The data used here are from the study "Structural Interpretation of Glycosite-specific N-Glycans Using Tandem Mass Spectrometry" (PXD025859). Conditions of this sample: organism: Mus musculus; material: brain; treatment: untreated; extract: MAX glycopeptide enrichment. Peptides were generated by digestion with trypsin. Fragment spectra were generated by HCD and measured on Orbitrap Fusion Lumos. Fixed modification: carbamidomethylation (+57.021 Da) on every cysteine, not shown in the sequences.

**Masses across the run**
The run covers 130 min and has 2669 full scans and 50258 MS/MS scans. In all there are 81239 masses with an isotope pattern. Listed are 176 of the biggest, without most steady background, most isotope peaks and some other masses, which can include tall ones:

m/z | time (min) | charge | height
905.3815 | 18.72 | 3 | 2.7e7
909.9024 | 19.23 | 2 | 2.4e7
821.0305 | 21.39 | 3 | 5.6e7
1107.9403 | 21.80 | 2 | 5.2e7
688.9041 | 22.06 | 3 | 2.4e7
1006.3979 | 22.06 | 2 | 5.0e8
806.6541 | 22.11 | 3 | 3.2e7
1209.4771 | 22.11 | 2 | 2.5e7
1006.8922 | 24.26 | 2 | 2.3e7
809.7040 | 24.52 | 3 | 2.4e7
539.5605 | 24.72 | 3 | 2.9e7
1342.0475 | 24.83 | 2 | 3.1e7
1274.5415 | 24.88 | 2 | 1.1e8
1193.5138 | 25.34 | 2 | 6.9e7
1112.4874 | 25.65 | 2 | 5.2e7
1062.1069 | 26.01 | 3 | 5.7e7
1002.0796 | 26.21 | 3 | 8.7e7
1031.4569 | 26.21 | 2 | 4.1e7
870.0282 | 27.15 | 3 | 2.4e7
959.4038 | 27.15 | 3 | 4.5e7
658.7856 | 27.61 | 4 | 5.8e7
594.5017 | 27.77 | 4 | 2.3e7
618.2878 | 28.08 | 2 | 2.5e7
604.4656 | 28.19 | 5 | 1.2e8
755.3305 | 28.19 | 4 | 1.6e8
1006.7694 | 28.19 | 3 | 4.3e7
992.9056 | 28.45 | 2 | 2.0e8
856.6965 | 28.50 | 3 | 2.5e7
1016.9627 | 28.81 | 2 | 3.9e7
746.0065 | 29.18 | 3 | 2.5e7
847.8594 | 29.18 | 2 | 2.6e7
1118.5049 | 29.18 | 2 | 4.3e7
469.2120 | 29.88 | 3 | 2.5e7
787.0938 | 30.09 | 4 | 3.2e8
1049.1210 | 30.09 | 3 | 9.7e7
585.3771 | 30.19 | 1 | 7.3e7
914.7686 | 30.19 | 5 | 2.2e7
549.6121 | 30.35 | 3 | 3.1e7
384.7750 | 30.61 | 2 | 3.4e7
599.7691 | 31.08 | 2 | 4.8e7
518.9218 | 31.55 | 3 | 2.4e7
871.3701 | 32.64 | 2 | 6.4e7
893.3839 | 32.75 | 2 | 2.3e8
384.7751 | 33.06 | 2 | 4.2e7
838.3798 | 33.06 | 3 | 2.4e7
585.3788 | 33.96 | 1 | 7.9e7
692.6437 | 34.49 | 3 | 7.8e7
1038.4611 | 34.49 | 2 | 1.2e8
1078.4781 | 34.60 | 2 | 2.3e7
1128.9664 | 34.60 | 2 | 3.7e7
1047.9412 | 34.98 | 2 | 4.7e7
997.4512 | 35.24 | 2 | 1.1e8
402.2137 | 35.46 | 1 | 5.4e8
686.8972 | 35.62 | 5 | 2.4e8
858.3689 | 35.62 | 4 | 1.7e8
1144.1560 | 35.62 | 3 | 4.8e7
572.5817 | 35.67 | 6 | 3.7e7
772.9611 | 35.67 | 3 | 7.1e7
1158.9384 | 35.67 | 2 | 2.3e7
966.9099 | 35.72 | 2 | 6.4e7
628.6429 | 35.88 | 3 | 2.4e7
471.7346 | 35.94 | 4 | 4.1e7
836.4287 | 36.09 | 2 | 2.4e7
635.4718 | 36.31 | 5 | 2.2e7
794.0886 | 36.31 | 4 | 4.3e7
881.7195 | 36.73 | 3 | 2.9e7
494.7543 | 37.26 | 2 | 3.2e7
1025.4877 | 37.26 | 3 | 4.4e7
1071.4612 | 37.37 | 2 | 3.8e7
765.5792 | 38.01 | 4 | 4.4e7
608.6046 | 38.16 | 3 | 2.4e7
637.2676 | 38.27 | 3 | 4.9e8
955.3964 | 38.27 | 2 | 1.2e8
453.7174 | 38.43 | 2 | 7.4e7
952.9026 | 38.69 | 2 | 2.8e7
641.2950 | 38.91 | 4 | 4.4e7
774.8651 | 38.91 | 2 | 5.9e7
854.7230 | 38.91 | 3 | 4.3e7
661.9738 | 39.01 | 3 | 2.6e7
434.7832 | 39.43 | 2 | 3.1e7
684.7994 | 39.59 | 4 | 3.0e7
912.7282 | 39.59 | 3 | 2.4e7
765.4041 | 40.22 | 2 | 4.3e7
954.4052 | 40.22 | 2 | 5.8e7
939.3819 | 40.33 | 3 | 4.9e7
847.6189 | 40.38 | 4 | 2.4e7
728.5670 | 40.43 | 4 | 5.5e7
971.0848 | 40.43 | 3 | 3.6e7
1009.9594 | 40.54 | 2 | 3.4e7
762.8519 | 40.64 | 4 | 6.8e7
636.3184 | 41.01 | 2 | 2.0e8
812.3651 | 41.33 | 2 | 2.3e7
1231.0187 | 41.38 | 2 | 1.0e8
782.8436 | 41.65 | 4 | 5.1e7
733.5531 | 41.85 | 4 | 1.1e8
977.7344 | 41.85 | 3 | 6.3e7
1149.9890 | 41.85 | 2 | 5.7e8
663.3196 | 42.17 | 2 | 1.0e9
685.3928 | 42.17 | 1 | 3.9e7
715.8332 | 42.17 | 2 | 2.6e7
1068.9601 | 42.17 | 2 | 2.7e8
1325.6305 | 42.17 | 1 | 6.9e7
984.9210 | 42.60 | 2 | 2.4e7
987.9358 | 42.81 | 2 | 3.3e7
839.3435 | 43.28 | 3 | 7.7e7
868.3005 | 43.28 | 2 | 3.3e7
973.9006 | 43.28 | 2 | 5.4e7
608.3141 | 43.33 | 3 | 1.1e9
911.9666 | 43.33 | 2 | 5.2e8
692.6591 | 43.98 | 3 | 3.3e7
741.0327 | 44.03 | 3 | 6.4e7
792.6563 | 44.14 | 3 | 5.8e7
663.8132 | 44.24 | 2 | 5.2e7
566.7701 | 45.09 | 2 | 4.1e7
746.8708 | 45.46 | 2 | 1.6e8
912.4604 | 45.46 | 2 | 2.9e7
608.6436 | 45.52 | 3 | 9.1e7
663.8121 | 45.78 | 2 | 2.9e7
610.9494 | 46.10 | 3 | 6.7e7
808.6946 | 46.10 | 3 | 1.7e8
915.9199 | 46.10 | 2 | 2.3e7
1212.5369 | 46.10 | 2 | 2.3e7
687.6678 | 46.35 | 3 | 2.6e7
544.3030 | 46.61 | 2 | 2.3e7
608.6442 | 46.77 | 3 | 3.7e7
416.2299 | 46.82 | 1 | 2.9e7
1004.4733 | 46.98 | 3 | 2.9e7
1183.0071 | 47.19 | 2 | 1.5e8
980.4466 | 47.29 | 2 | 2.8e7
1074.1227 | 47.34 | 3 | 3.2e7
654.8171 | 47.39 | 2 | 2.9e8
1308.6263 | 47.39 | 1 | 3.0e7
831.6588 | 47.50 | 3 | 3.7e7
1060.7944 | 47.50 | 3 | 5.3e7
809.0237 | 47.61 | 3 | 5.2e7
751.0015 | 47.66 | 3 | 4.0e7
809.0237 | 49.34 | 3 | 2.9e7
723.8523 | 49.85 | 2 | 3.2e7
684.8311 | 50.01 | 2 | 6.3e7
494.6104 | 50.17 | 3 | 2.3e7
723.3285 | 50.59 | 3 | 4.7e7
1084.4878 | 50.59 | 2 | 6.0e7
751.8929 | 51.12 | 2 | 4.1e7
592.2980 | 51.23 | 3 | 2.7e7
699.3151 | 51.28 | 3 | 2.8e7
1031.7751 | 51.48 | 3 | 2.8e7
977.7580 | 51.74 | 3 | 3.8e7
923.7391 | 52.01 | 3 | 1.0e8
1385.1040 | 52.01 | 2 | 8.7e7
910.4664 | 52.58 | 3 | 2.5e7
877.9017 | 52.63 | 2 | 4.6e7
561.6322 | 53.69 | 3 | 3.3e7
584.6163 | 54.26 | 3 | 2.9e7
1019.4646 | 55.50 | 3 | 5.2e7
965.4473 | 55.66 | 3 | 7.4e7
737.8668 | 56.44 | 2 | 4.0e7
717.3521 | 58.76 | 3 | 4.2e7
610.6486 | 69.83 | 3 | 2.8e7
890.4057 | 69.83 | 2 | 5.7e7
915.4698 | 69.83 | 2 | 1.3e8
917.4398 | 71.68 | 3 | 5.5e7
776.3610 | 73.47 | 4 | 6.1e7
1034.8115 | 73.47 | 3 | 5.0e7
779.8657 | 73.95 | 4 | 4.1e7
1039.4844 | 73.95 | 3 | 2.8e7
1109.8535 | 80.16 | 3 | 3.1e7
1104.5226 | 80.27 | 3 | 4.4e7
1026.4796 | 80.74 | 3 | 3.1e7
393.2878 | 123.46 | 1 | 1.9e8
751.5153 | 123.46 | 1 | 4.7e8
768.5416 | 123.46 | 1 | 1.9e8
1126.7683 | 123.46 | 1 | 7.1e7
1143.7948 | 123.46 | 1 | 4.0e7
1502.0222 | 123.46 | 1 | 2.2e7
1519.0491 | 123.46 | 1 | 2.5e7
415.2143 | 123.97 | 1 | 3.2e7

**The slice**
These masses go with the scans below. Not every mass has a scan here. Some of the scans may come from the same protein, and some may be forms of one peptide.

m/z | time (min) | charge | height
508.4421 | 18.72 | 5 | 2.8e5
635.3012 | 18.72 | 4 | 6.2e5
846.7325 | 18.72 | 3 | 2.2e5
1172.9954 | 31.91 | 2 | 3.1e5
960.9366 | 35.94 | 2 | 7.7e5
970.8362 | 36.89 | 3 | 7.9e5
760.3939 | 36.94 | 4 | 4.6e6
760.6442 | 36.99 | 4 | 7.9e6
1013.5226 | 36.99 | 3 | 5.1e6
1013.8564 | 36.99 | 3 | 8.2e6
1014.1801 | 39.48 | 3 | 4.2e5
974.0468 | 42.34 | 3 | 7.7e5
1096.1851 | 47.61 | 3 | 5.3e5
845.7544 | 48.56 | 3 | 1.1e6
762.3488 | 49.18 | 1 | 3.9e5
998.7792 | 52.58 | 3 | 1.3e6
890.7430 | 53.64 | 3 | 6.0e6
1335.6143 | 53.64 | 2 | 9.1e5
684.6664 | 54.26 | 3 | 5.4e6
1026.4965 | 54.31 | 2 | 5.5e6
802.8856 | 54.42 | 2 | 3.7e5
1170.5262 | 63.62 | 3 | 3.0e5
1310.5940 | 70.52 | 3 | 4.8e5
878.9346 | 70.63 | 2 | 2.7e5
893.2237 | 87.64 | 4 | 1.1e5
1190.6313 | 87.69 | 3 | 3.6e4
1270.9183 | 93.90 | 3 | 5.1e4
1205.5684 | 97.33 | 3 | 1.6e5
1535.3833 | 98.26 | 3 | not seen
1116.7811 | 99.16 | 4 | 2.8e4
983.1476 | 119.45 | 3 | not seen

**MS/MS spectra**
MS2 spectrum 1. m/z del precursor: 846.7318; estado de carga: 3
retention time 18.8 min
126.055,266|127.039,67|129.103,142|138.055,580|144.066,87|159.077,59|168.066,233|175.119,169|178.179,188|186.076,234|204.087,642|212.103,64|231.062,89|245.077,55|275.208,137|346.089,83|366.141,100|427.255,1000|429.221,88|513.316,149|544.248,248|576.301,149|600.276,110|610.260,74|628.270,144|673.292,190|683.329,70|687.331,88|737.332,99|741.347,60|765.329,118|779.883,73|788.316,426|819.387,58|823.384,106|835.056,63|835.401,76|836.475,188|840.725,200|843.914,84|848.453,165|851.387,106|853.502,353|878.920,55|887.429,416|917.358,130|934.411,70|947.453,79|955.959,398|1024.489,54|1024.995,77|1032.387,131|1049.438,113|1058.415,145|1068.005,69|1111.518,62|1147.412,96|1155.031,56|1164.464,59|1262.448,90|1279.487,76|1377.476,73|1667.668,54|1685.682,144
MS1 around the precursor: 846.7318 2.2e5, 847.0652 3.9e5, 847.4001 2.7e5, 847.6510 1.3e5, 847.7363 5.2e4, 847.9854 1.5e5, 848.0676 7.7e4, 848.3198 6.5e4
Matched peaks: 175.119: y1; 513.316: y4; 853.502: y7; 427.255: y7²⁺; 779.883: y14²⁺; 843.914: y15²⁺; 887.429: y16²⁺; 955.959: y17²⁺; 1024.489: y18²⁺; 1068.005: y19²⁺; 1111.518: y20²⁺; 1155.031: y21²⁺; 159.077: b2; 628.270: b7; 765.329: b8; 1685.682: b17; 836.475: y7-NH3; 576.301: y10-H2O²⁺; 835.401: y15-NH3²⁺; 878.920: y16-NH3²⁺; 947.453: y17-NH3²⁺; 212.103: b3-H2O; 610.260: b7-H2O; 1049.438: b11-H2O; 1667.668: b17-H2O; 600.276: a7; 737.332: a8; 840.725: precursor-H2O³⁺; 1024.995: y18²⁺ isotope
Sequence: ASASSSHHSQSSSQNSDPSRPLQR
Reliability: firm

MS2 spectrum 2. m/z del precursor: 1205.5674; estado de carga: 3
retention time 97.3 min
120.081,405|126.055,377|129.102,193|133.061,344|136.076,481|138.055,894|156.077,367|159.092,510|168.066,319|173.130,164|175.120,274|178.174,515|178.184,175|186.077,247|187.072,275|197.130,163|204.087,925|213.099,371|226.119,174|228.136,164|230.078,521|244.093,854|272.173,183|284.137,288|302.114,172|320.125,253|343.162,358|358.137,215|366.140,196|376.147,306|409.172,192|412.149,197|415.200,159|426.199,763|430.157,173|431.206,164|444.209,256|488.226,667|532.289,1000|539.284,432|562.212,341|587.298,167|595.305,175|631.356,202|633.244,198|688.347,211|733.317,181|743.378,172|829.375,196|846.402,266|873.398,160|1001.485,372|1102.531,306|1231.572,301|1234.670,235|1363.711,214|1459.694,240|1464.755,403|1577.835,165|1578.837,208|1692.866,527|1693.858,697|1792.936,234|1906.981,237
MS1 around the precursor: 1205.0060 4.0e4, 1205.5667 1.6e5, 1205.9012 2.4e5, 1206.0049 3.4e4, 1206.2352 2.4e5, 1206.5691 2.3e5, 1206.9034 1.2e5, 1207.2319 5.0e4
Matched peaks: 175.120: y1; 595.305: y4; 873.398: y6; 120.081: immonium F; 136.076: immonium Y
Sequence: NAVLSIHQLIENTDACFCIDNEALYDICFR
Reliability: tentative
Also possible: ARSQSGTLDGESAAWSASGEDSRGQPEGPLPSSSPR (speculative)

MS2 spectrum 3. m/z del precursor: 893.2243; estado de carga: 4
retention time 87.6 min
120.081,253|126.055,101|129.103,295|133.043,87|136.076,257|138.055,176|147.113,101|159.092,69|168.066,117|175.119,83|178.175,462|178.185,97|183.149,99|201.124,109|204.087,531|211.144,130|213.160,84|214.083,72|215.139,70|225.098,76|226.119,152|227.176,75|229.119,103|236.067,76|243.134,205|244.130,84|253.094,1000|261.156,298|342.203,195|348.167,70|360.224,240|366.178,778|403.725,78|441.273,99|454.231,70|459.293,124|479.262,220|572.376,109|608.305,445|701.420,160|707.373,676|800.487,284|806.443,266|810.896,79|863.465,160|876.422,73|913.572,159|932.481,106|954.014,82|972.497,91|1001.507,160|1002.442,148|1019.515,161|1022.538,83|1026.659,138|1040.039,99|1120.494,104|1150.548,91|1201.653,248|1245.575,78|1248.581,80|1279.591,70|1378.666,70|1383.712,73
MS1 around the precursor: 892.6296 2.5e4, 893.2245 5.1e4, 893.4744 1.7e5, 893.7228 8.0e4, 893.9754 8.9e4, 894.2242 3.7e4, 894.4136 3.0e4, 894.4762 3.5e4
Matched peaks: 147.113: y1; 261.156: y2; 360.224: y3; 459.293: y4; 572.376: y5; 701.420: y6; 800.487: y7; 913.572: y8; 1026.659: y9; 954.014: y16²⁺; 1040.039: y18²⁺; 1201.653: y21²⁺; 253.094: b2; 366.178: b3; 479.262: b4; 608.305: b5; 707.373: b6; 806.443: b7; 403.725: b7²⁺; 863.465: b8; 129.103: y1-H2O; 244.130: y2-NH3; 348.167: b3-H2O; 932.481: b9-H2O; 1019.515: b10-H2O; 1150.548: b11-H2O; 225.098: a2; 183.149: int PL-CO; 201.124: int EV-CO; 211.144: int PL; 213.160: int IV; 215.139: int IE-CO; 227.176: int II; 229.119: int EV; 243.134: int IE; 342.203: int IEV; 441.273: int IEVV
Sequence: DHIIEVVGSSMPLIGDHQDEDKQLIVELVVNK
Reliability: firm

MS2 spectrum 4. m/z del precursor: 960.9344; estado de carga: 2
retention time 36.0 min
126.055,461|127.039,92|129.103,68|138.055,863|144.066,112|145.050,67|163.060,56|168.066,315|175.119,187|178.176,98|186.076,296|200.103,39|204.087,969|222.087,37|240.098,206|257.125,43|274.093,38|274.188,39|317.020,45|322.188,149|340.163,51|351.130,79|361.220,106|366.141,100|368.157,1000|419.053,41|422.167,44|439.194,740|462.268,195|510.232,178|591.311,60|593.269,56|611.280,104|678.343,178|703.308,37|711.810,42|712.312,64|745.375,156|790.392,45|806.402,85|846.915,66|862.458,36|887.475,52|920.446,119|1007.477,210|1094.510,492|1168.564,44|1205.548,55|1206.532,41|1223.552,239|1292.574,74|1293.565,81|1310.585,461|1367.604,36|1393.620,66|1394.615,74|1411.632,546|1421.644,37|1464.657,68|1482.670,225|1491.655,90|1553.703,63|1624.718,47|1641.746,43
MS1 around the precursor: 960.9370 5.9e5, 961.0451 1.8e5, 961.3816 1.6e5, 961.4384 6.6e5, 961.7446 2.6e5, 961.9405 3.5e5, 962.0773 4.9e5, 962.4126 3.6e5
Matched peaks: 175.119: y1; 274.188: y2; 361.220: y3; 462.268: y4; 591.311: y5; 678.343: y6; 806.402: y7; 920.446: y8; 1007.477: y9; 1094.510: y10; 1223.552: y11; 1310.585: y12; 1411.632: y13; 1482.670: y14; 1553.703: y15; 240.098: b2; 368.157: b3; 439.194: b4; 510.232: b5; 611.280: b6; 1205.548: y11-H2O; 1206.532: y11-NH3; 1292.574: y12-H2O; 1293.565: y12-NH3; 1393.620: y13-H2O; 1394.615: y13-NH3; 1464.657: y14-H2O; 222.087: b2-H2O; 351.130: b3-NH3; 422.167: b4-NH3; 593.269: b6-H2O; 340.163: a3; 200.103: int QA; 257.125: int QQ
Sequence: [Gln->pyro-Glu]-QQQAATSESSNQSETSVR
Reliability: firm

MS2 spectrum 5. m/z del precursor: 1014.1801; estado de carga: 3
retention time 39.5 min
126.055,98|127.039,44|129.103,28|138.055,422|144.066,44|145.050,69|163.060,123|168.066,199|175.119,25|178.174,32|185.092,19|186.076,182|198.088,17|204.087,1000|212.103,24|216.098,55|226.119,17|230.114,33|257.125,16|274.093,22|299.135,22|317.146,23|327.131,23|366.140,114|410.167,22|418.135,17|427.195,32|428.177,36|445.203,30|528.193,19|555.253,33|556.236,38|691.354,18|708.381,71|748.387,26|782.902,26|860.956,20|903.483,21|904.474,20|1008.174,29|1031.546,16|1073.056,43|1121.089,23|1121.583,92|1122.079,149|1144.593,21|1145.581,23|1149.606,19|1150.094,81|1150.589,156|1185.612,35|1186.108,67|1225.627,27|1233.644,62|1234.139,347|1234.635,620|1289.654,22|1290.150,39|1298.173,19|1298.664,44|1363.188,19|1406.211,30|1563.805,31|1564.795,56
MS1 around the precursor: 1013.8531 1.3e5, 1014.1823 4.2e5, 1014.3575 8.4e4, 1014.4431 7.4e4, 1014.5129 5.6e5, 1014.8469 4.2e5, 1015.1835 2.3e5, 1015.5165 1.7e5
Matched peaks: 175.119: y1; 708.381: y7; 1144.593: y12; 1564.795: y16; 782.902: y16²⁺; 860.956: y17²⁺; 1073.056: y21²⁺; 1121.583: y22²⁺; 1150.094: y23²⁺; 1185.612: y24²⁺; 1234.139: y25²⁺; 1298.173: y26²⁺; 230.114: b2; 317.146: b3; 445.203: b4; 691.354: y7-NH3; 1225.627: y25-NH3²⁺; 1289.654: y26-NH3²⁺; 212.103: b2-H2O; 299.135: b3-H2O; 427.195: b4-H2O; 428.177: b4-NH3; 555.253: b5-H2O; 556.236: b5-NH3; 1008.174: precursor-NH3³⁺; 226.119: int PAG; 1122.079: y22²⁺ isotope; 1150.589: y23²⁺ isotope; 1186.108: y24²⁺ isotope; 1234.635: y25²⁺ isotope; 1290.150: y26-NH3²⁺ isotope; 1298.664: y26²⁺ isotope
Sequence: QTSQQPAGPPAQQRPPPQ[Deamidated]GGPPQPGPGPQR picked at isotope +1
Reliability: tentative
Also possible: QTSQQPAGPPAQQ[Deamidated]RPPPQGGPPQ[Deamidated]PGPGPQR (speculative); QTSQQPAGPPAQ[Deamidated]QRPPPQGGPPQ[Deamidated]PGPGPQR (speculative); QTSQQ[Deamidated]PAGPPAQQRPPPQGGPPQ[Deamidated]PGPGPQR (speculative)

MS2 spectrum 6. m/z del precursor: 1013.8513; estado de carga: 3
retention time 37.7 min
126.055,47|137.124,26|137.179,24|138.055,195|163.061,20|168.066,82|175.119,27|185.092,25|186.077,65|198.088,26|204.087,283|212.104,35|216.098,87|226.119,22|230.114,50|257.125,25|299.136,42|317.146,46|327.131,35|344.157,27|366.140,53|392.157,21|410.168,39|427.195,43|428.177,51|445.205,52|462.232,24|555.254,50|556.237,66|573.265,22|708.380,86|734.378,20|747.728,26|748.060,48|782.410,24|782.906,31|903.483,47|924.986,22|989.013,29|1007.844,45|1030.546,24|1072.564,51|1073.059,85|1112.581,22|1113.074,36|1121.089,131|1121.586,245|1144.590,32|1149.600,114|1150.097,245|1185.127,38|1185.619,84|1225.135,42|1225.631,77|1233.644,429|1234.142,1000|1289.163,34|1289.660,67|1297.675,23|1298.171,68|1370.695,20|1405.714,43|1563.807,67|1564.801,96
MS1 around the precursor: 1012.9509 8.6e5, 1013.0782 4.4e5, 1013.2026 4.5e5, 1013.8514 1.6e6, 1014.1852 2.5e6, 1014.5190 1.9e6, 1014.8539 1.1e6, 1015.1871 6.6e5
Matched peaks: 175.119: y1; 708.380: y7; 1030.546: y10; 1144.590: y12; 1370.695: y14; 734.378: y15²⁺; 1564.801: y16; 782.906: y16²⁺; 924.986: y18²⁺; 989.013: y19²⁺; 1073.059: y21²⁺; 1121.586: y22²⁺; 1150.097: y23²⁺; 1185.619: y24²⁺; 1234.142: y25²⁺; 1298.171: y26²⁺; 1405.714: y28²⁺; 230.114: b2; 317.146: b3; 445.205: b4; 573.265: b5; 1113.074: y22-NH3²⁺; 1225.631: y25-NH3²⁺; 1289.660: y26-NH3²⁺; 212.104: b2-H2O; 299.136: b3-H2O; 427.195: b4-H2O; 428.177: b4-NH3; 555.254: b5-H2O; 556.237: b5-NH3; 1007.844: precursor-H2O³⁺; 198.088: int SQ-H2O; 216.098: int SQ; 226.119: int QP; 257.125: int QQ; 344.157: int SQQ
Sequence: QTSQQPAGPPAQQRPPPQ[Deamidated]GGPPQPGPGPQR
Reliability: fair
Also possible: QTSQQPAGPPAQQ[Deamidated]RPPPQGGPPQPGPGPQR (speculative); QTSQQPAGPPAQ[Deamidated]QRPPPQGGPPQPGPGPQR (speculative)

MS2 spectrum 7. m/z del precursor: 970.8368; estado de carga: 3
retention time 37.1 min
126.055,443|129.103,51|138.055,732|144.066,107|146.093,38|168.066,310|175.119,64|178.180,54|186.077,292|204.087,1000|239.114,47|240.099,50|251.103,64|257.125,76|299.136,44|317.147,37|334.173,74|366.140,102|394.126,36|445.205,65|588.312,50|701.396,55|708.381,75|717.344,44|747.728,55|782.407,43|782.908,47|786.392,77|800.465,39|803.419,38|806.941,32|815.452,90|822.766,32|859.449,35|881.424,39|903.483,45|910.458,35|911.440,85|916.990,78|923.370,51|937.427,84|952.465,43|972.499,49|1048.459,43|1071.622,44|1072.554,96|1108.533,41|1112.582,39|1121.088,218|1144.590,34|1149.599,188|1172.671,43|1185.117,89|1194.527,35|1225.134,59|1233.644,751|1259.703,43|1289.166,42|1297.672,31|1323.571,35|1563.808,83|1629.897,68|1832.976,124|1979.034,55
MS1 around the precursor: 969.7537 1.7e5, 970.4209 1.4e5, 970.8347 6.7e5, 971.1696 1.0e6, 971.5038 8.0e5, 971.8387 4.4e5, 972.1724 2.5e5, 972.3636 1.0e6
Matched peaks: 175.119: y1; 708.381: y7; 1144.590: y12; 1563.808: y16; 782.407: y16²⁺; 1072.554: y21²⁺; 1121.088: y22²⁺; 1149.599: y23²⁺; 1185.117: y24²⁺; 1233.644: y25²⁺; 1297.672: y26²⁺; 317.147: b3; 445.205: b4; 1112.582: y22-NH3²⁺; 1225.134: y25-NH3²⁺; 1289.166: y26-NH3²⁺; 299.136: b3-H2O; 782.908: y16²⁺ isotope
Sequence: TSQQPAGPPAQQRPPPQGGPPQPGPGPQR
Reliability: good

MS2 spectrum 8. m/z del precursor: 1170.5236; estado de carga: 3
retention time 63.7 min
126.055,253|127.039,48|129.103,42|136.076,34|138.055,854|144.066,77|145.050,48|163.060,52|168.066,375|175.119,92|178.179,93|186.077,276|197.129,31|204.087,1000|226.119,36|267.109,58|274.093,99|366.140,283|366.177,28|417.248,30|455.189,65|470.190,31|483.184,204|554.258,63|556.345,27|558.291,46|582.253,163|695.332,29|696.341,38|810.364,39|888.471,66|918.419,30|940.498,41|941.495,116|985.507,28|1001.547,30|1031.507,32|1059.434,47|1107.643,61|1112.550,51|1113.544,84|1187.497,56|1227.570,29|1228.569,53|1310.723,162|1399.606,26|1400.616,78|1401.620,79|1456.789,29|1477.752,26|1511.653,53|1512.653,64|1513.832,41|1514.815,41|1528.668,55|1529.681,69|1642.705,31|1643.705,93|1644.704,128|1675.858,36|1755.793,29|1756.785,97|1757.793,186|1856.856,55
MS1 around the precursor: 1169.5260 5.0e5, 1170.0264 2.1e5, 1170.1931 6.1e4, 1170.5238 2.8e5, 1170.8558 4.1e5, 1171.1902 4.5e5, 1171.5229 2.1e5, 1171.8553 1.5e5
Matched peaks: 558.291: y5; 918.419: y9; 1031.507: y10; 1059.434: b9; 1187.497: b10; 129.103: y1-H2O; 1112.550: y11-H2O; 1113.544: y11-NH3; 1856.856: y18-NH3; 582.253: b5-NH3
Sequence: REESPMDVDQPS[Phospho]PSAQDTQSIVISDGTPQGEK picked at isotope +1
Reliability: speculative
Also possible: REESPMDVDQPSPSAQDTQS[Phospho]IVISDGTPQGEK picked at isotope +1 (speculative); REESPMDVDQPSPSAQDT[Phospho]QSIVISDGTPQGEK picked at isotope +1 (speculative); REESPMDVDQPSPS[Phospho]AQDTQSIVISDGTPQGEK picked at isotope +1 (speculative)

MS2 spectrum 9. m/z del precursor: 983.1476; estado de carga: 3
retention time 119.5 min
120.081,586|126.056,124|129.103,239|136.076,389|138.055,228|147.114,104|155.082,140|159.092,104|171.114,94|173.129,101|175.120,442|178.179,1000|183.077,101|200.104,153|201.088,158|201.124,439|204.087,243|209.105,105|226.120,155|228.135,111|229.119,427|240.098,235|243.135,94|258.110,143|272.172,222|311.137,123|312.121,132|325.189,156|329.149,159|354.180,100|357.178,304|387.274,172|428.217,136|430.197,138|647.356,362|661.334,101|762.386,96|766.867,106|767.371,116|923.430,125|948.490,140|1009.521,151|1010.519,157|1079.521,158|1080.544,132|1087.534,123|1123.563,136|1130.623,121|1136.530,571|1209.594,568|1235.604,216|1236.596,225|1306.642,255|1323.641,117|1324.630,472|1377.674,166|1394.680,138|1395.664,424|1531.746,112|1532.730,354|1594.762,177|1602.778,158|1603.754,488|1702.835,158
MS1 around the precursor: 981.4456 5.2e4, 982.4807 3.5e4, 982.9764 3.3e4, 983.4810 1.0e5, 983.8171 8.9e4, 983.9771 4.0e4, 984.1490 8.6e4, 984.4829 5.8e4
Matched peaks: 175.120: y1; 387.274: y3; 647.356: y5; 762.386: y6; 948.490: y8; 1209.594: y11; 1323.641: y12; 1394.680: y13; 1531.746: y14; 1602.778: y15; 229.119: b2; 357.178: b3; 428.217: b4; 201.124: a2; 311.137: int EQA-H2O; 329.149: int EQA; 430.197: int SDLN; 120.081: immonium F
Sequence: VEQAEFSDLNLVAHANGGFSVDMEVLR
Reliability: good

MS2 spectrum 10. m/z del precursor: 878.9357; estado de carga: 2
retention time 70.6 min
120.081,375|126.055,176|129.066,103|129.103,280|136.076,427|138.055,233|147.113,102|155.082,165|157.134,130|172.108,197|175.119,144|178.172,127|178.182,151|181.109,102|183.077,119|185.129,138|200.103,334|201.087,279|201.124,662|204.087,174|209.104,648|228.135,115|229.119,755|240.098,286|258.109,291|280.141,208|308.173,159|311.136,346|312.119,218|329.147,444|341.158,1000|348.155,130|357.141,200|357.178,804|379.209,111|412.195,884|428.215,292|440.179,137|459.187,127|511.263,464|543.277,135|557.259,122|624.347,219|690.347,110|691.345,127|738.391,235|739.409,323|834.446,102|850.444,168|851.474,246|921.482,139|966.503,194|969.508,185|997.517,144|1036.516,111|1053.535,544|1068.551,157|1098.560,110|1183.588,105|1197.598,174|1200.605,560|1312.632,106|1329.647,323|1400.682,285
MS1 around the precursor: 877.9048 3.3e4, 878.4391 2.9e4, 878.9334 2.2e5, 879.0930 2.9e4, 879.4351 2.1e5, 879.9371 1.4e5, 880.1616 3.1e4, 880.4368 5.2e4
Against scan 9, the neutral mass is about 1190.56 Da lighter. Recurring here: scan 9's b2, b3 and b4.
Matched peaks: 341.158: y3; 412.195: y4; 511.263: y5; 624.347: y6; 738.391: y7; 851.474: y8; 966.503: y9; 1053.535: y10; 1200.605: y11; 1329.647: y12; 1400.682: y13; 229.119: b2; 357.178: b3; 428.215: b4; 557.259: b5; 834.446: y8-NH3; 1036.516: y10-NH3; 1183.588: y11-NH3; 1312.632: y12-NH3; 201.124: a2; 172.108: int QA-CO; 181.109: int AH-CO; 183.077: int AE-H2O; 200.103: int QA; 201.087: int AE; 209.104: int AH; 228.135: int LN; 240.098: int EQ-H2O; 258.109: int EQ; 280.141: int AHA; 308.173: int VAH; 311.136: int EQA-H2O; 329.147: int EQA; 348.155: int AEF; 379.209: int VAHA; 120.081: immonium F
Sequence: VEQAEFSDLNLVAHAN
Reliability: firm

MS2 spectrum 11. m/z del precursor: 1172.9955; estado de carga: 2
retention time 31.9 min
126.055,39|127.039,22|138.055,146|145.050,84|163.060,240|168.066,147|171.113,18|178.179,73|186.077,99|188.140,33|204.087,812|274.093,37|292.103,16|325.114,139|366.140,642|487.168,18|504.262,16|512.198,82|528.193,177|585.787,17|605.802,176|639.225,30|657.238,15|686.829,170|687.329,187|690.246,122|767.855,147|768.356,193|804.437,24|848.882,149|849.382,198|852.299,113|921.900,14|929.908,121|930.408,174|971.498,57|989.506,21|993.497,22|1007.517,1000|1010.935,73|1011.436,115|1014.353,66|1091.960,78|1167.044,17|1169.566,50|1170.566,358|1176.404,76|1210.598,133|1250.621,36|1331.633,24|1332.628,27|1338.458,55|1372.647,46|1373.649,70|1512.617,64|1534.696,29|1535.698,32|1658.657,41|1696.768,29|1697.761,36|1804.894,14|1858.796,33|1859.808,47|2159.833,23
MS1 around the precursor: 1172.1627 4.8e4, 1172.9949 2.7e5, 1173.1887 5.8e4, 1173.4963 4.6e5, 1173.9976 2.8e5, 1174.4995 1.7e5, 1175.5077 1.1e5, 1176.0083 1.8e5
Matched peaks: no ion series assigned
Sequence: unassigned

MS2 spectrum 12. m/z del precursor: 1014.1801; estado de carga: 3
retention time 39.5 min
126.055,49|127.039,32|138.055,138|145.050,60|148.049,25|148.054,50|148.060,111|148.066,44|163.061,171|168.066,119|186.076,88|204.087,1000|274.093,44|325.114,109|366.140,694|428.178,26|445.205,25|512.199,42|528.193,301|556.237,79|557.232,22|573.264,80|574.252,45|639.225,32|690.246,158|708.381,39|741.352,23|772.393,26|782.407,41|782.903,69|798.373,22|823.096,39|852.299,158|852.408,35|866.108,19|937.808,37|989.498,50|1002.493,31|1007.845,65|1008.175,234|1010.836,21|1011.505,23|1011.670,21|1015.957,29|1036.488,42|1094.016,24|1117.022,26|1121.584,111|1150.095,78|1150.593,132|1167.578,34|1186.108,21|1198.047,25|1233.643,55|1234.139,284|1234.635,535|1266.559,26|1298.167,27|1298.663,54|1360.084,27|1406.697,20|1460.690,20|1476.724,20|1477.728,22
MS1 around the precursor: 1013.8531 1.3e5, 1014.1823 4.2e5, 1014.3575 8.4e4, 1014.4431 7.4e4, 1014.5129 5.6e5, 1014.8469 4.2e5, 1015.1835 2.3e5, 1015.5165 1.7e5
Matched peaks: 708.381: y7; 782.407: y16²⁺; 1121.584: y22²⁺; 1150.095: y23²⁺; 1234.139: y25²⁺; 1298.167: y26²⁺; 445.205: b4; 573.264: b5; 741.352: b7; 798.373: b8; 1476.724: b14; 428.178: b4-NH3; 556.237: b5-NH3; 1007.845: precursor-H2O³⁺; 1008.175: precursor-NH3³⁺; 782.903: y16²⁺ isotope; 1150.593: y23²⁺ isotope; 1234.635: y25²⁺ isotope; 1298.663: y26²⁺ isotope; 1477.728: b14 isotope
Sequence: QTSQQPAGPPAQ[Deamidated]QRPPPQGGPPQPGPGPQR picked at isotope +1
Reliability: speculative
Also possible: QTSQQPAGPPAQ[Deamidated]QRPPPQ[Deamidated]GGPPQPGPGPQR (speculative); QTSQQPAGPPAQQ[Deamidated]RPPPQ[Deamidated]GGPPQPGPGPQR (speculative); QTSQQPAGPPAQ[Deamidated]Q[Deamidated]RPPPQGGPPQPGPGPQR (speculative)

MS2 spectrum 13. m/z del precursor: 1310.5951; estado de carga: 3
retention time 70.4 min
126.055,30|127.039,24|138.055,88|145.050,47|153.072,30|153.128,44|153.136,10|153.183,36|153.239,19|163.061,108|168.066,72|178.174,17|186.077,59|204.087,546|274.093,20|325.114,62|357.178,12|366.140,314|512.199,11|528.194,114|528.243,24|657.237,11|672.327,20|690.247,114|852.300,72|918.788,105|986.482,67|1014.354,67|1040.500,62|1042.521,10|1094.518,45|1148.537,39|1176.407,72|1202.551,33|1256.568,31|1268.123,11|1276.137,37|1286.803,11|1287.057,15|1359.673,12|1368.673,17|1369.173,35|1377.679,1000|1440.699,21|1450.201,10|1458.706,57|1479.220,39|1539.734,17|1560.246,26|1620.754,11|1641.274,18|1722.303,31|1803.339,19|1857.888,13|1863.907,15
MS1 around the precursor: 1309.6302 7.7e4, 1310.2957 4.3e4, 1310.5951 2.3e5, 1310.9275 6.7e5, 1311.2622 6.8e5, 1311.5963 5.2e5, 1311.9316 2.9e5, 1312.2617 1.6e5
Matched peaks: no ion series assigned
Sequence: none found

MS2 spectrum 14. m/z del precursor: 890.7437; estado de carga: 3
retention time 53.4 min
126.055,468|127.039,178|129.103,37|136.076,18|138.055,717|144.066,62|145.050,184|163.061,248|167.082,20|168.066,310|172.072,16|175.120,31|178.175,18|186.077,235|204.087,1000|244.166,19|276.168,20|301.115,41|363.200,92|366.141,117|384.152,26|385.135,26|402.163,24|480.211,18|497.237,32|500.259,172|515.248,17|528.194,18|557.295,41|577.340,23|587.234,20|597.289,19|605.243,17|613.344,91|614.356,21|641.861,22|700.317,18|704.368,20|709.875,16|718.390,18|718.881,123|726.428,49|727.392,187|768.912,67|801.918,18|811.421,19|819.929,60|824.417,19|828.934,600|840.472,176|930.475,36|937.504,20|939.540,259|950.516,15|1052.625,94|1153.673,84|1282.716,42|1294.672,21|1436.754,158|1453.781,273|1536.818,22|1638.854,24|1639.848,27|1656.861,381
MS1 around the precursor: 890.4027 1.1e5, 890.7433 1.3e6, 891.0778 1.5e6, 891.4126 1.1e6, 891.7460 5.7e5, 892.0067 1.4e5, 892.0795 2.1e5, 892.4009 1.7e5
Matched peaks: 175.120: y1; 276.168: y2; 363.200: y3; 500.259: y4; 613.344: y5; 726.428: y6; 840.472: y7; 939.540: y8; 1052.625: y9; 1153.673: y10; 577.340: y10²⁺; 1282.716: y11; 641.861: y11²⁺; 172.072: b2; 301.115: b3; 402.163: b4; 515.248: b5; 384.152: b4-H2O; 385.135: b4-NH3; 497.237: b5-H2O; 597.289: b6-NH3; 824.417: b8-NH3; 937.504: b9-NH3; 138.055: ox HexNAc fragment; 144.066: ox HexNAc fragment; 168.066: ox HexNAc-2H2O; 186.077: ox HexNAc-H2O; 204.087: ox HexNAc; 366.141: ox HexHexNAc; 528.194: ox Hex2HexNAc; 727.392: Y0²⁺; 828.934: Y1²⁺; 930.475: Y2²⁺; 1453.781: Y0; 1656.861: Y1
Sequence: GN[Glycan:HexNAc2Hex5]ETIVNLIHSTR
Reliability: good

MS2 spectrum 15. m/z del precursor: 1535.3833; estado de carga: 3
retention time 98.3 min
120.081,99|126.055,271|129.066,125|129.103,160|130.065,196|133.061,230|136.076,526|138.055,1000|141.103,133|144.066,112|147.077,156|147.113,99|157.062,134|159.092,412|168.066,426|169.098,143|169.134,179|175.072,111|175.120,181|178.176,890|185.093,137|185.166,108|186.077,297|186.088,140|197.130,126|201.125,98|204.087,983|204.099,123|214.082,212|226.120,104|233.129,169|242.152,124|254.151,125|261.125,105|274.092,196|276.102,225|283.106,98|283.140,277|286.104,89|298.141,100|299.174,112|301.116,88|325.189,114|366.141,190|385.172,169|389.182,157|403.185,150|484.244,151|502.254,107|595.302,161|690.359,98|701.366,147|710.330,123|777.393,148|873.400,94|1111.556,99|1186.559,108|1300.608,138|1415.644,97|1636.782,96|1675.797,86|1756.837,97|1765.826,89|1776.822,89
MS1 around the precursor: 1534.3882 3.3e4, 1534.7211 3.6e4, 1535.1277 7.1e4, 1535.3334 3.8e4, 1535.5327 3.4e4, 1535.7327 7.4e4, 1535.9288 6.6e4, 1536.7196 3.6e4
Matched peaks: 175.120: y1; 595.302: y4; 710.330: y5; 873.400: y6; 1186.559: y9; 1300.608: y10; 1415.644: y11; 403.185: b4; 502.254: b5; 169.098: b2-H2O; 385.172: b4-H2O; 484.244: b5-H2O; 1765.826: b31-NH3²⁺; 120.081: immonium F; 136.076: immonium Y
Sequence: VSDTVVEPYNAVLSIHQLIENTDACFCIDNEALYDICFR
Reliability: tentative

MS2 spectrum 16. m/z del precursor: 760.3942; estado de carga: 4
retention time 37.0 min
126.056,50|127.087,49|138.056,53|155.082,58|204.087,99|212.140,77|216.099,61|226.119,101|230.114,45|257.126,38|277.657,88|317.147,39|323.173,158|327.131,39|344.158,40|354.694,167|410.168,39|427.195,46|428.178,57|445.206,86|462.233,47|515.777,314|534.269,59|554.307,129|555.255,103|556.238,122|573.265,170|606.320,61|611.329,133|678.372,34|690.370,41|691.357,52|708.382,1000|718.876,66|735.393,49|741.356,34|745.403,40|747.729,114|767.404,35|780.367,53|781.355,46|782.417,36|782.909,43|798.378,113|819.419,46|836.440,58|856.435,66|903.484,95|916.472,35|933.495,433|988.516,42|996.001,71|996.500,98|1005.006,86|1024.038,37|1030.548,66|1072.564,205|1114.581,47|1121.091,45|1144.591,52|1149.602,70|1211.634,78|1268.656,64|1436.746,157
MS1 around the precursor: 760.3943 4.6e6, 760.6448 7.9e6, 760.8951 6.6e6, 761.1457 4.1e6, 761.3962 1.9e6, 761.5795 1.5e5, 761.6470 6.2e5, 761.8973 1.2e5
Compared with scan 7, the neutral mass is about 128.06 Da heavier. The peaks in common include scan 7's y7, y12, y21²⁺, y22²⁺ and y23²⁺. Shifted by that mass: that scan's b3 to 445.206 (b4 here), b4 to 573.265 (b5 here).
Matched peaks: 554.307: y5; 277.657: y5²⁺; 611.329: y6; 708.382: y7; 354.694: y7²⁺; 836.440: y8; 933.495: y9; 1030.548: y10; 515.777: y10²⁺; 1144.591: y12; 988.516: y19²⁺; 1024.038: y20²⁺; 1072.564: y21²⁺; 1121.091: y22²⁺; 747.729: y22³⁺; 1149.602: y23²⁺; 230.114: b2; 317.147: b3; 445.206: b4; 573.265: b5; 741.356: b7; 798.378: b8; 1005.006: b20²⁺; 691.357: y7-NH3; 819.419: y8-NH3; 916.472: y9-NH3; 427.195: b4-H2O; 428.178: b4-NH3; 555.255: b5-H2O; 556.238: b5-NH3; 780.367: b8-H2O; 781.355: b8-NH3; 996.001: b20-H2O²⁺; 996.500: b20-NH3²⁺; 127.087: int GP-CO; 155.082: int GP; 216.099: int SQ; 226.119: int QP; 257.126: int QQ; 323.173: int PPQ; 344.158: int SQQ; 534.269: int PPPQGG; 678.372: int PPAQQR
Sequence: QTSQQPAGPPAQQRPPPQGGPPQPGPGPQR
Reliability: firm

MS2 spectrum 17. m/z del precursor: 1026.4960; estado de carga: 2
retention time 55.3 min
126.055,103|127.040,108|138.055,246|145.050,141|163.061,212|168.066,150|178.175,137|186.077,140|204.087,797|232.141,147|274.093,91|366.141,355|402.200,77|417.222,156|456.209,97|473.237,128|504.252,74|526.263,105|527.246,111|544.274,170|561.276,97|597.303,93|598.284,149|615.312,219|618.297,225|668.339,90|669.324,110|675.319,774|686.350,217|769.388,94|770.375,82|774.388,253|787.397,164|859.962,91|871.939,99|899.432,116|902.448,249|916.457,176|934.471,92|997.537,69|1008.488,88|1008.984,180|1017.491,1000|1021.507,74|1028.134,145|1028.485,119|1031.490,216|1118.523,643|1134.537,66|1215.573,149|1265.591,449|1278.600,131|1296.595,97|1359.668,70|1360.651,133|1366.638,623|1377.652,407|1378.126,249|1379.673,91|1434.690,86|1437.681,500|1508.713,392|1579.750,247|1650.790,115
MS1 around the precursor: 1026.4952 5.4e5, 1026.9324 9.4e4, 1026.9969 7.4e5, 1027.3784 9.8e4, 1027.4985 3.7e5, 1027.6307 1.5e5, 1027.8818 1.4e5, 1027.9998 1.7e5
Matched peaks: 232.141: y2; 417.222: y5; 504.252: y6; 561.276: y7; 618.297: y8; 675.319: y9; 774.388: y10; 902.448: y11; 1031.490: y12; 1118.523: y13; 1265.591: y14; 1366.638: y15; 1437.681: y16; 1508.713: y17; 1579.750: y18; 1650.790: y19; 402.200: b4; 473.237: b5; 544.274: b6; 615.312: b7; 686.350: b8; 787.397: b9; 934.471: b10; 1021.507: b11; 1278.600: b13; 1434.690: b15; 456.209: b5-NH3; 526.263: b6-H2O; 527.246: b6-NH3; 597.303: b7-H2O; 598.284: b7-NH3; 668.339: b8-H2O; 669.324: b8-NH3; 769.388: b9-H2O; 770.375: b9-NH3; 916.457: b10-H2O; 1359.668: b14-H2O; 1360.651: b14-NH3; 1017.491: precursor-H2O²⁺
Sequence: QTTAAAAATFSEQVGGGSGGAGR
Reliability: firm

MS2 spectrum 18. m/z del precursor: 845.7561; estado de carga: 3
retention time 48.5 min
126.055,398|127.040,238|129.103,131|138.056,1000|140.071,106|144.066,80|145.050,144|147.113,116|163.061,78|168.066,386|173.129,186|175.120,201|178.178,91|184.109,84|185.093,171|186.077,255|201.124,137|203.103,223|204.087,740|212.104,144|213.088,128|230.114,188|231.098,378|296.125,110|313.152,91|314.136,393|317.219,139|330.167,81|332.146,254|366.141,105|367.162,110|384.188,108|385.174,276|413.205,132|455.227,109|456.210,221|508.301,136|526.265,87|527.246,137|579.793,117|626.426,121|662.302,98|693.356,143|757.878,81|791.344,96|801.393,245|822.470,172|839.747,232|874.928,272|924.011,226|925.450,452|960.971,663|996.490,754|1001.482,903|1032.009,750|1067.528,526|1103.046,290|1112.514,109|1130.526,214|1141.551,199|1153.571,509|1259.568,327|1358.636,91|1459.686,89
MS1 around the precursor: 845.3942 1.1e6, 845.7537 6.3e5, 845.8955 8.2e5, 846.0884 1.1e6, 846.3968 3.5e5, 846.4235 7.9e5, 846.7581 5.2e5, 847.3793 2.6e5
Matched peaks: 175.120: y1; 579.793: y15²⁺; 693.356: y17²⁺; 757.878: y18²⁺; 801.393: y19²⁺; 874.928: y20²⁺; 925.450: y21²⁺; 960.971: y22²⁺; 996.490: y23²⁺; 1032.009: y24²⁺; 1067.528: y25²⁺; 1103.046: y26²⁺; 1153.571: y27²⁺; 230.114: b2; 1141.551: y15-NH3; 212.104: b2-H2O; 213.088: b2-NH3; 313.152: b3-H2O; 314.136: b3-NH3; 384.188: b4-H2O; 385.174: b4-NH3; 455.227: b5-H2O; 456.210: b5-NH3; 526.265: b6-H2O; 527.246: b6-NH3; 839.747: precursor-H2O³⁺; 185.093: int TT-H2O; 203.103: int TT
Sequence: QTTAAAAATFSEQVGGGSGGAGRGGAAAR
Reliability: good
Another precursor seems to contribute: TETVEEPLEEDEAAK/2 at m/z 845.39, with 147.113: y1; 231.098: b2; 332.146: b3; 662.302: y6; 791.344: y7; 1001.482: y9; 1130.526: y10; 1259.568: y11; 1358.636: y12; 1459.686: y13

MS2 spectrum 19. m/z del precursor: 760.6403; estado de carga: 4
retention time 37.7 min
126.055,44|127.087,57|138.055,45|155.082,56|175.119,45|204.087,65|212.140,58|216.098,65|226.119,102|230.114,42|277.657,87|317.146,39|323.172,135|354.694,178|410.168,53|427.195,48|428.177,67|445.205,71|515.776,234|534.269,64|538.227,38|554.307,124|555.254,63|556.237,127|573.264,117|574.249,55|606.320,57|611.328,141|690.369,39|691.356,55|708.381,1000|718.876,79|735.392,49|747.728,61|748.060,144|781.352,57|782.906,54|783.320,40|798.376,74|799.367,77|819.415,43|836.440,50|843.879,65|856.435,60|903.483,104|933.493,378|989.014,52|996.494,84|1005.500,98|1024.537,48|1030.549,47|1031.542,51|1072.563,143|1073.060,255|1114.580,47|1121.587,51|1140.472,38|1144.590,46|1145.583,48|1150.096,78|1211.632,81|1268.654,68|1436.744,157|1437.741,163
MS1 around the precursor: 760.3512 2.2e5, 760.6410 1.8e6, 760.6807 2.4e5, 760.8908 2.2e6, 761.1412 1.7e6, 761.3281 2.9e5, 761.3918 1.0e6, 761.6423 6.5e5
Relative to scan 16, the neutral mass is about 0.98 Da heavier. The peaks in common include scan 16's y6, y7, y7²⁺, y8, y9, y10, y10²⁺ and y12. Shifted by that mass, divided by the ion's charge: scan 16's b20²⁺ to 1005.500, y19²⁺ to 989.014, y20²⁺ to 1024.537, y21²⁺ to 1073.060, y22²⁺ to 1121.587.
Matched peaks: 175.119: y1; 554.307: y5; 277.657: y5²⁺; 611.328: y6; 708.381: y7; 354.694: y7²⁺; 836.440: y8; 933.493: y9; 1030.549: y10; 515.776: y10²⁺; 1144.590: y12; 782.906: y16²⁺; 989.014: y19²⁺; 1024.537: y20²⁺; 1073.060: y21²⁺; 1121.587: y22²⁺; 748.060: y22³⁺; 1150.096: y23²⁺; 230.114: b2; 317.146: b3; 445.205: b4; 573.264: b5; 798.376: b8; 1005.500: b20²⁺; 691.356: y7-NH3; 819.415: y8-NH3; 427.195: b4-H2O; 428.177: b4-NH3; 555.254: b5-H2O; 556.237: b5-NH3; 781.352: b8-NH3; 996.494: b20-H2O²⁺; 127.087: int GP-CO; 155.082: int GP; 216.098: int SQ; 226.119: int QP; 323.172: int PPQ; 534.269: int PQPGPG; 1145.583: y12 isotope
Sequence: QTSQQPAGPPAQQRPPPQ[Deamidated]GGPPQPGPGPQR
Reliability: tentative
Also possible: QTSQQPAGPPAQ[Deamidated]QRPPPQGGPPQPGPGPQR (speculative); QTSQQPAGPPAQQ[Deamidated]RPPPQGGPPQPGPGPQR (speculative)

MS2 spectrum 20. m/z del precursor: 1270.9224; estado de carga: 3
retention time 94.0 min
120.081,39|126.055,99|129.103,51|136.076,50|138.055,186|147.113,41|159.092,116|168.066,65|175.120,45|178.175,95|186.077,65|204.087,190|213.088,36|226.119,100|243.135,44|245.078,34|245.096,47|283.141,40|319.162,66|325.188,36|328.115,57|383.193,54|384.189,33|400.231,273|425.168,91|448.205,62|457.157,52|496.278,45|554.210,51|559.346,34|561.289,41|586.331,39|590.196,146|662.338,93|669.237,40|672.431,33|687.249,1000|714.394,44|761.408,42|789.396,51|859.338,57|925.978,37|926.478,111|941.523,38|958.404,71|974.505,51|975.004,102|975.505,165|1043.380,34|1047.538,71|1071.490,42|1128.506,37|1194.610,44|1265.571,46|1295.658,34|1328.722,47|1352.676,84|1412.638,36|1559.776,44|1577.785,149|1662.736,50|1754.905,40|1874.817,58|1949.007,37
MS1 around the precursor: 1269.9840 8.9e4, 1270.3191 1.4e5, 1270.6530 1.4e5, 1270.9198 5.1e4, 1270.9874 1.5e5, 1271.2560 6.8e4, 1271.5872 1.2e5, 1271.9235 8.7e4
Matched peaks: 147.113: y1; 319.162: y3; 448.205: y4; 561.289: y5; 662.338: y6; 761.408: y7; 1047.538: y10; 1194.610: y11; 1295.658: y12; 1352.676: y13; 1577.785: y15; 789.396: y15²⁺; 129.103: y1-H2O; 1559.776: y15-H2O; 1043.380: b9-NH3; 120.081: immonium F; 159.092: immonium W
Sequence: QAIDDDCNQTGQMTAGLLDWPQGTFASQVTLEGDK
Reliability: good
Another precursor seems to contribute: EALSIIGDINTTTVSTPM[Oxidation]PPPVDDSWLQVQSVPAGR/3 at m/z 1269.98, with 175.120: y1; 400.231: y4; 586.331: y6; 714.394: y7; 941.523: y9

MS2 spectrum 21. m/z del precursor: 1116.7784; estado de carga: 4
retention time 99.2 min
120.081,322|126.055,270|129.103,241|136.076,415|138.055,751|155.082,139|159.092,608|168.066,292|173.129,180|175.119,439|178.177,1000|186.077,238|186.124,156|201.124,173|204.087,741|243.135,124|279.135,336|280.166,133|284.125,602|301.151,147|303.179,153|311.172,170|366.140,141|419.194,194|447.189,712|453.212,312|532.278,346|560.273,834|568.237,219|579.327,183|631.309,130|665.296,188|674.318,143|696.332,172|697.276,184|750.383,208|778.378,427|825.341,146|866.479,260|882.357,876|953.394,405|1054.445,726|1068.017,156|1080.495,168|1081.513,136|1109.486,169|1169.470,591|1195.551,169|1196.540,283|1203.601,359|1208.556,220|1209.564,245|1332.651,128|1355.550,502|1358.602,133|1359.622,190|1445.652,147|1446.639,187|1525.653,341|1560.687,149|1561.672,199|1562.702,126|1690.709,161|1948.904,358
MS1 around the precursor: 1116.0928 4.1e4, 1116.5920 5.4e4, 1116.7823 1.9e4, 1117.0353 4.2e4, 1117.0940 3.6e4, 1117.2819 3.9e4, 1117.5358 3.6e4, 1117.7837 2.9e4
Matched peaks: 175.119: y1; 303.179: y3; 1196.540: y19²⁺; 201.124: b2; 1195.551: b11; 778.378: b15²⁺; 1080.495: b20²⁺; 1355.550: y11-NH3; 1446.639: y23-NH3²⁺; 173.129: a2; 447.189: int EM[Oxidation]GL; 120.081: immonium F; 136.076: immonium Y; 159.092: immonium W
Sequence: LSDSAKEM[Oxidation]GLFSSVSQNFQSIFMEQQRMWTFPDYEAGR
Reliability: tentative

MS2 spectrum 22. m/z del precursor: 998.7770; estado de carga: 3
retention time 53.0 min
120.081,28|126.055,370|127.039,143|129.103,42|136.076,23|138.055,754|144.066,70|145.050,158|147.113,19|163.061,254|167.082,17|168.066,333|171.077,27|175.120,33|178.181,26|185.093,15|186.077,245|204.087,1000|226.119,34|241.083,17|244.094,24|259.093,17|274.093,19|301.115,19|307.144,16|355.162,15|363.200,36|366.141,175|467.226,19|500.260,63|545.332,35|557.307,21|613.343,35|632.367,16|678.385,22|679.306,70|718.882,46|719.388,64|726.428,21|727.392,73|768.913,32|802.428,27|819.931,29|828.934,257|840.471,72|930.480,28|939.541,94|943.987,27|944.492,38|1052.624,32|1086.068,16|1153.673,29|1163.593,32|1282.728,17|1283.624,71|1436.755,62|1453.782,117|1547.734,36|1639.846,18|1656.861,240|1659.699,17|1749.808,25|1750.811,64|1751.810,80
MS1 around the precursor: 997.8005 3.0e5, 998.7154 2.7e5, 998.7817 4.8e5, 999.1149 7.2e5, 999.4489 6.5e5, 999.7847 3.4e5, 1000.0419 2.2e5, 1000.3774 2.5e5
Matched peaks: 175.120: y1; 363.200: y3; 500.260: y4; 613.343: y5; 726.428: y6; 840.471: y7; 939.541: y8; 1052.624: y9; 1153.673: y10; 1282.728: y11; 301.115: b3; 138.055: ox HexNAc fragment; 144.066: ox HexNAc fragment; 168.066: ox HexNAc-2H2O; 186.077: ox HexNAc-H2O; 204.087: ox HexNAc; 366.141: ox HexHexNAc; 727.392: Y0²⁺; 828.934: Y1²⁺; 930.480: Y2²⁺; 1453.782: Y0; 1656.861: Y1; 244.094: int NE
Sequence: GN[Glycan:HexNAc2Hex7]ETIVNLIHSTR
Reliability: good

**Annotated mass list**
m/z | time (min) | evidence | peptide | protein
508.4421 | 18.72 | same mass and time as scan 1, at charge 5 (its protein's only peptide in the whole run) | ASASSSHHSQSSSQNSDPSRPLQR | Kirrel3 (rests on one peptide)
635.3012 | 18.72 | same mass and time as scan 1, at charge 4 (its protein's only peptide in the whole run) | ASASSSHHSQSSSQNSDPSRPLQR | Kirrel3 (rests on one peptide)
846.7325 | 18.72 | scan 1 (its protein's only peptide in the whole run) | ASASSSHHSQSSSQNSDPSRPLQR | Kirrel3 (rests on one peptide)
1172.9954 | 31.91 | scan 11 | not assigned | -
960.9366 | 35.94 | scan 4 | [Gln->pyro-Glu]-QQQAATSESSNQSETSVR | Huwe1
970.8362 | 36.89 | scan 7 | TSQQPAGPPAQQRPPPQGGPPQPGPGPQR | Syn1
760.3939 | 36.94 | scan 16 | QTSQQPAGPPAQQRPPPQGGPPQPGPGPQR | Syn1
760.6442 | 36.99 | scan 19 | QTSQQPAGPPAQQRPPPQ[Deamidated]GGPPQPGPGPQR (site uncertain) | Syn1
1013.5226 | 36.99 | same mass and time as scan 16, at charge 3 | QTSQQPAGPPAQQRPPPQGGPPQPGPGPQR | Syn1
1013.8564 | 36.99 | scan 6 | QTSQQPAGPPAQQRPPPQ[Deamidated]GGPPQPGPGPQR (site uncertain) | Syn1
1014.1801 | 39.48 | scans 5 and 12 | QTSQQPAGPPAQQRPPPQ[Deamidated]GGPPQPGPGPQR picked at isotope +1 (only a guess) | Syn1, if the peptide is right
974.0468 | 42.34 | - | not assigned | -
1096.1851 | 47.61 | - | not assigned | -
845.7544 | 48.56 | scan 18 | QTTAAAAATFSEQVGGGSGGAGRGGAAAR | Syn1
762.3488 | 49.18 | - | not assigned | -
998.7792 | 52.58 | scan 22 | GN[Glycan:HexNAc2Hex7]ETIVNLIHSTR | Cpe
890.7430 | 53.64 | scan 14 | GN[Glycan:HexNAc2Hex5]ETIVNLIHSTR | Cpe
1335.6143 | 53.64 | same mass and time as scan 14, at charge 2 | GN[Glycan:HexNAc2Hex5]ETIVNLIHSTR | Cpe
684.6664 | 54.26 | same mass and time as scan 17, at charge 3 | QTTAAAAATFSEQVGGGSGGAGR | Syn1
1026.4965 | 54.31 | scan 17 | QTTAAAAATFSEQVGGGSGGAGR | Syn1
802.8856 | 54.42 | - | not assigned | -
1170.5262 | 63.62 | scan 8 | REESPMDVDQPS[Phospho]PSAQDTQSIVISDGTPQGEK picked at isotope +1 (only a guess) | Huwe1, if the peptide is right
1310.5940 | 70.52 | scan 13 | not assigned | -
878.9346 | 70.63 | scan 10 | VEQAEFSDLNLVAHAN | Syn1
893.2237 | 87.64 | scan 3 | DHIIEVVGSSMPLIGDHQDEDKQLIVELVVNK | Syn1
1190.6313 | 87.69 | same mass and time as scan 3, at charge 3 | DHIIEVVGSSMPLIGDHQDEDKQLIVELVVNK | Syn1
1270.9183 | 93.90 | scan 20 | QAIDDDCNQTGQMTAGLLDWPQGTFASQVTLEGDK | Etfb
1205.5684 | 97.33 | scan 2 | NAVLSIHQLIENTDACFCIDNEALYDICFR (only a guess) | Tubb1, if the peptide is right
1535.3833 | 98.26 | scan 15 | VSDTVVEPYNAVLSIHQLIENTDACFCIDNEALYDICFR (uncertain) | Tubb1, if the peptide is right
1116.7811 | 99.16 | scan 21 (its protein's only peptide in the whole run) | LSDSAKEM[Oxidation]GLFSSVSQNFQSIFMEQQRMWTFPDYEAGR (uncertain) | Ccdc162 (or a close relative), if the peptide is right (rests on one peptide)
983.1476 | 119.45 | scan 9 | VEQAEFSDLNLVAHANGGFSVDMEVLR | Syn1

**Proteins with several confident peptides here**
- Scans 3, 6, 7, 9, 10, 16, 17, 18 and 19: 7 peptides of Synapsin-1 (Syn1, O88935). These scans cover residues 86-114, 143-169, 382-413 and 447-476 of its 706 residues. Scans 5 and 12 may belong here too.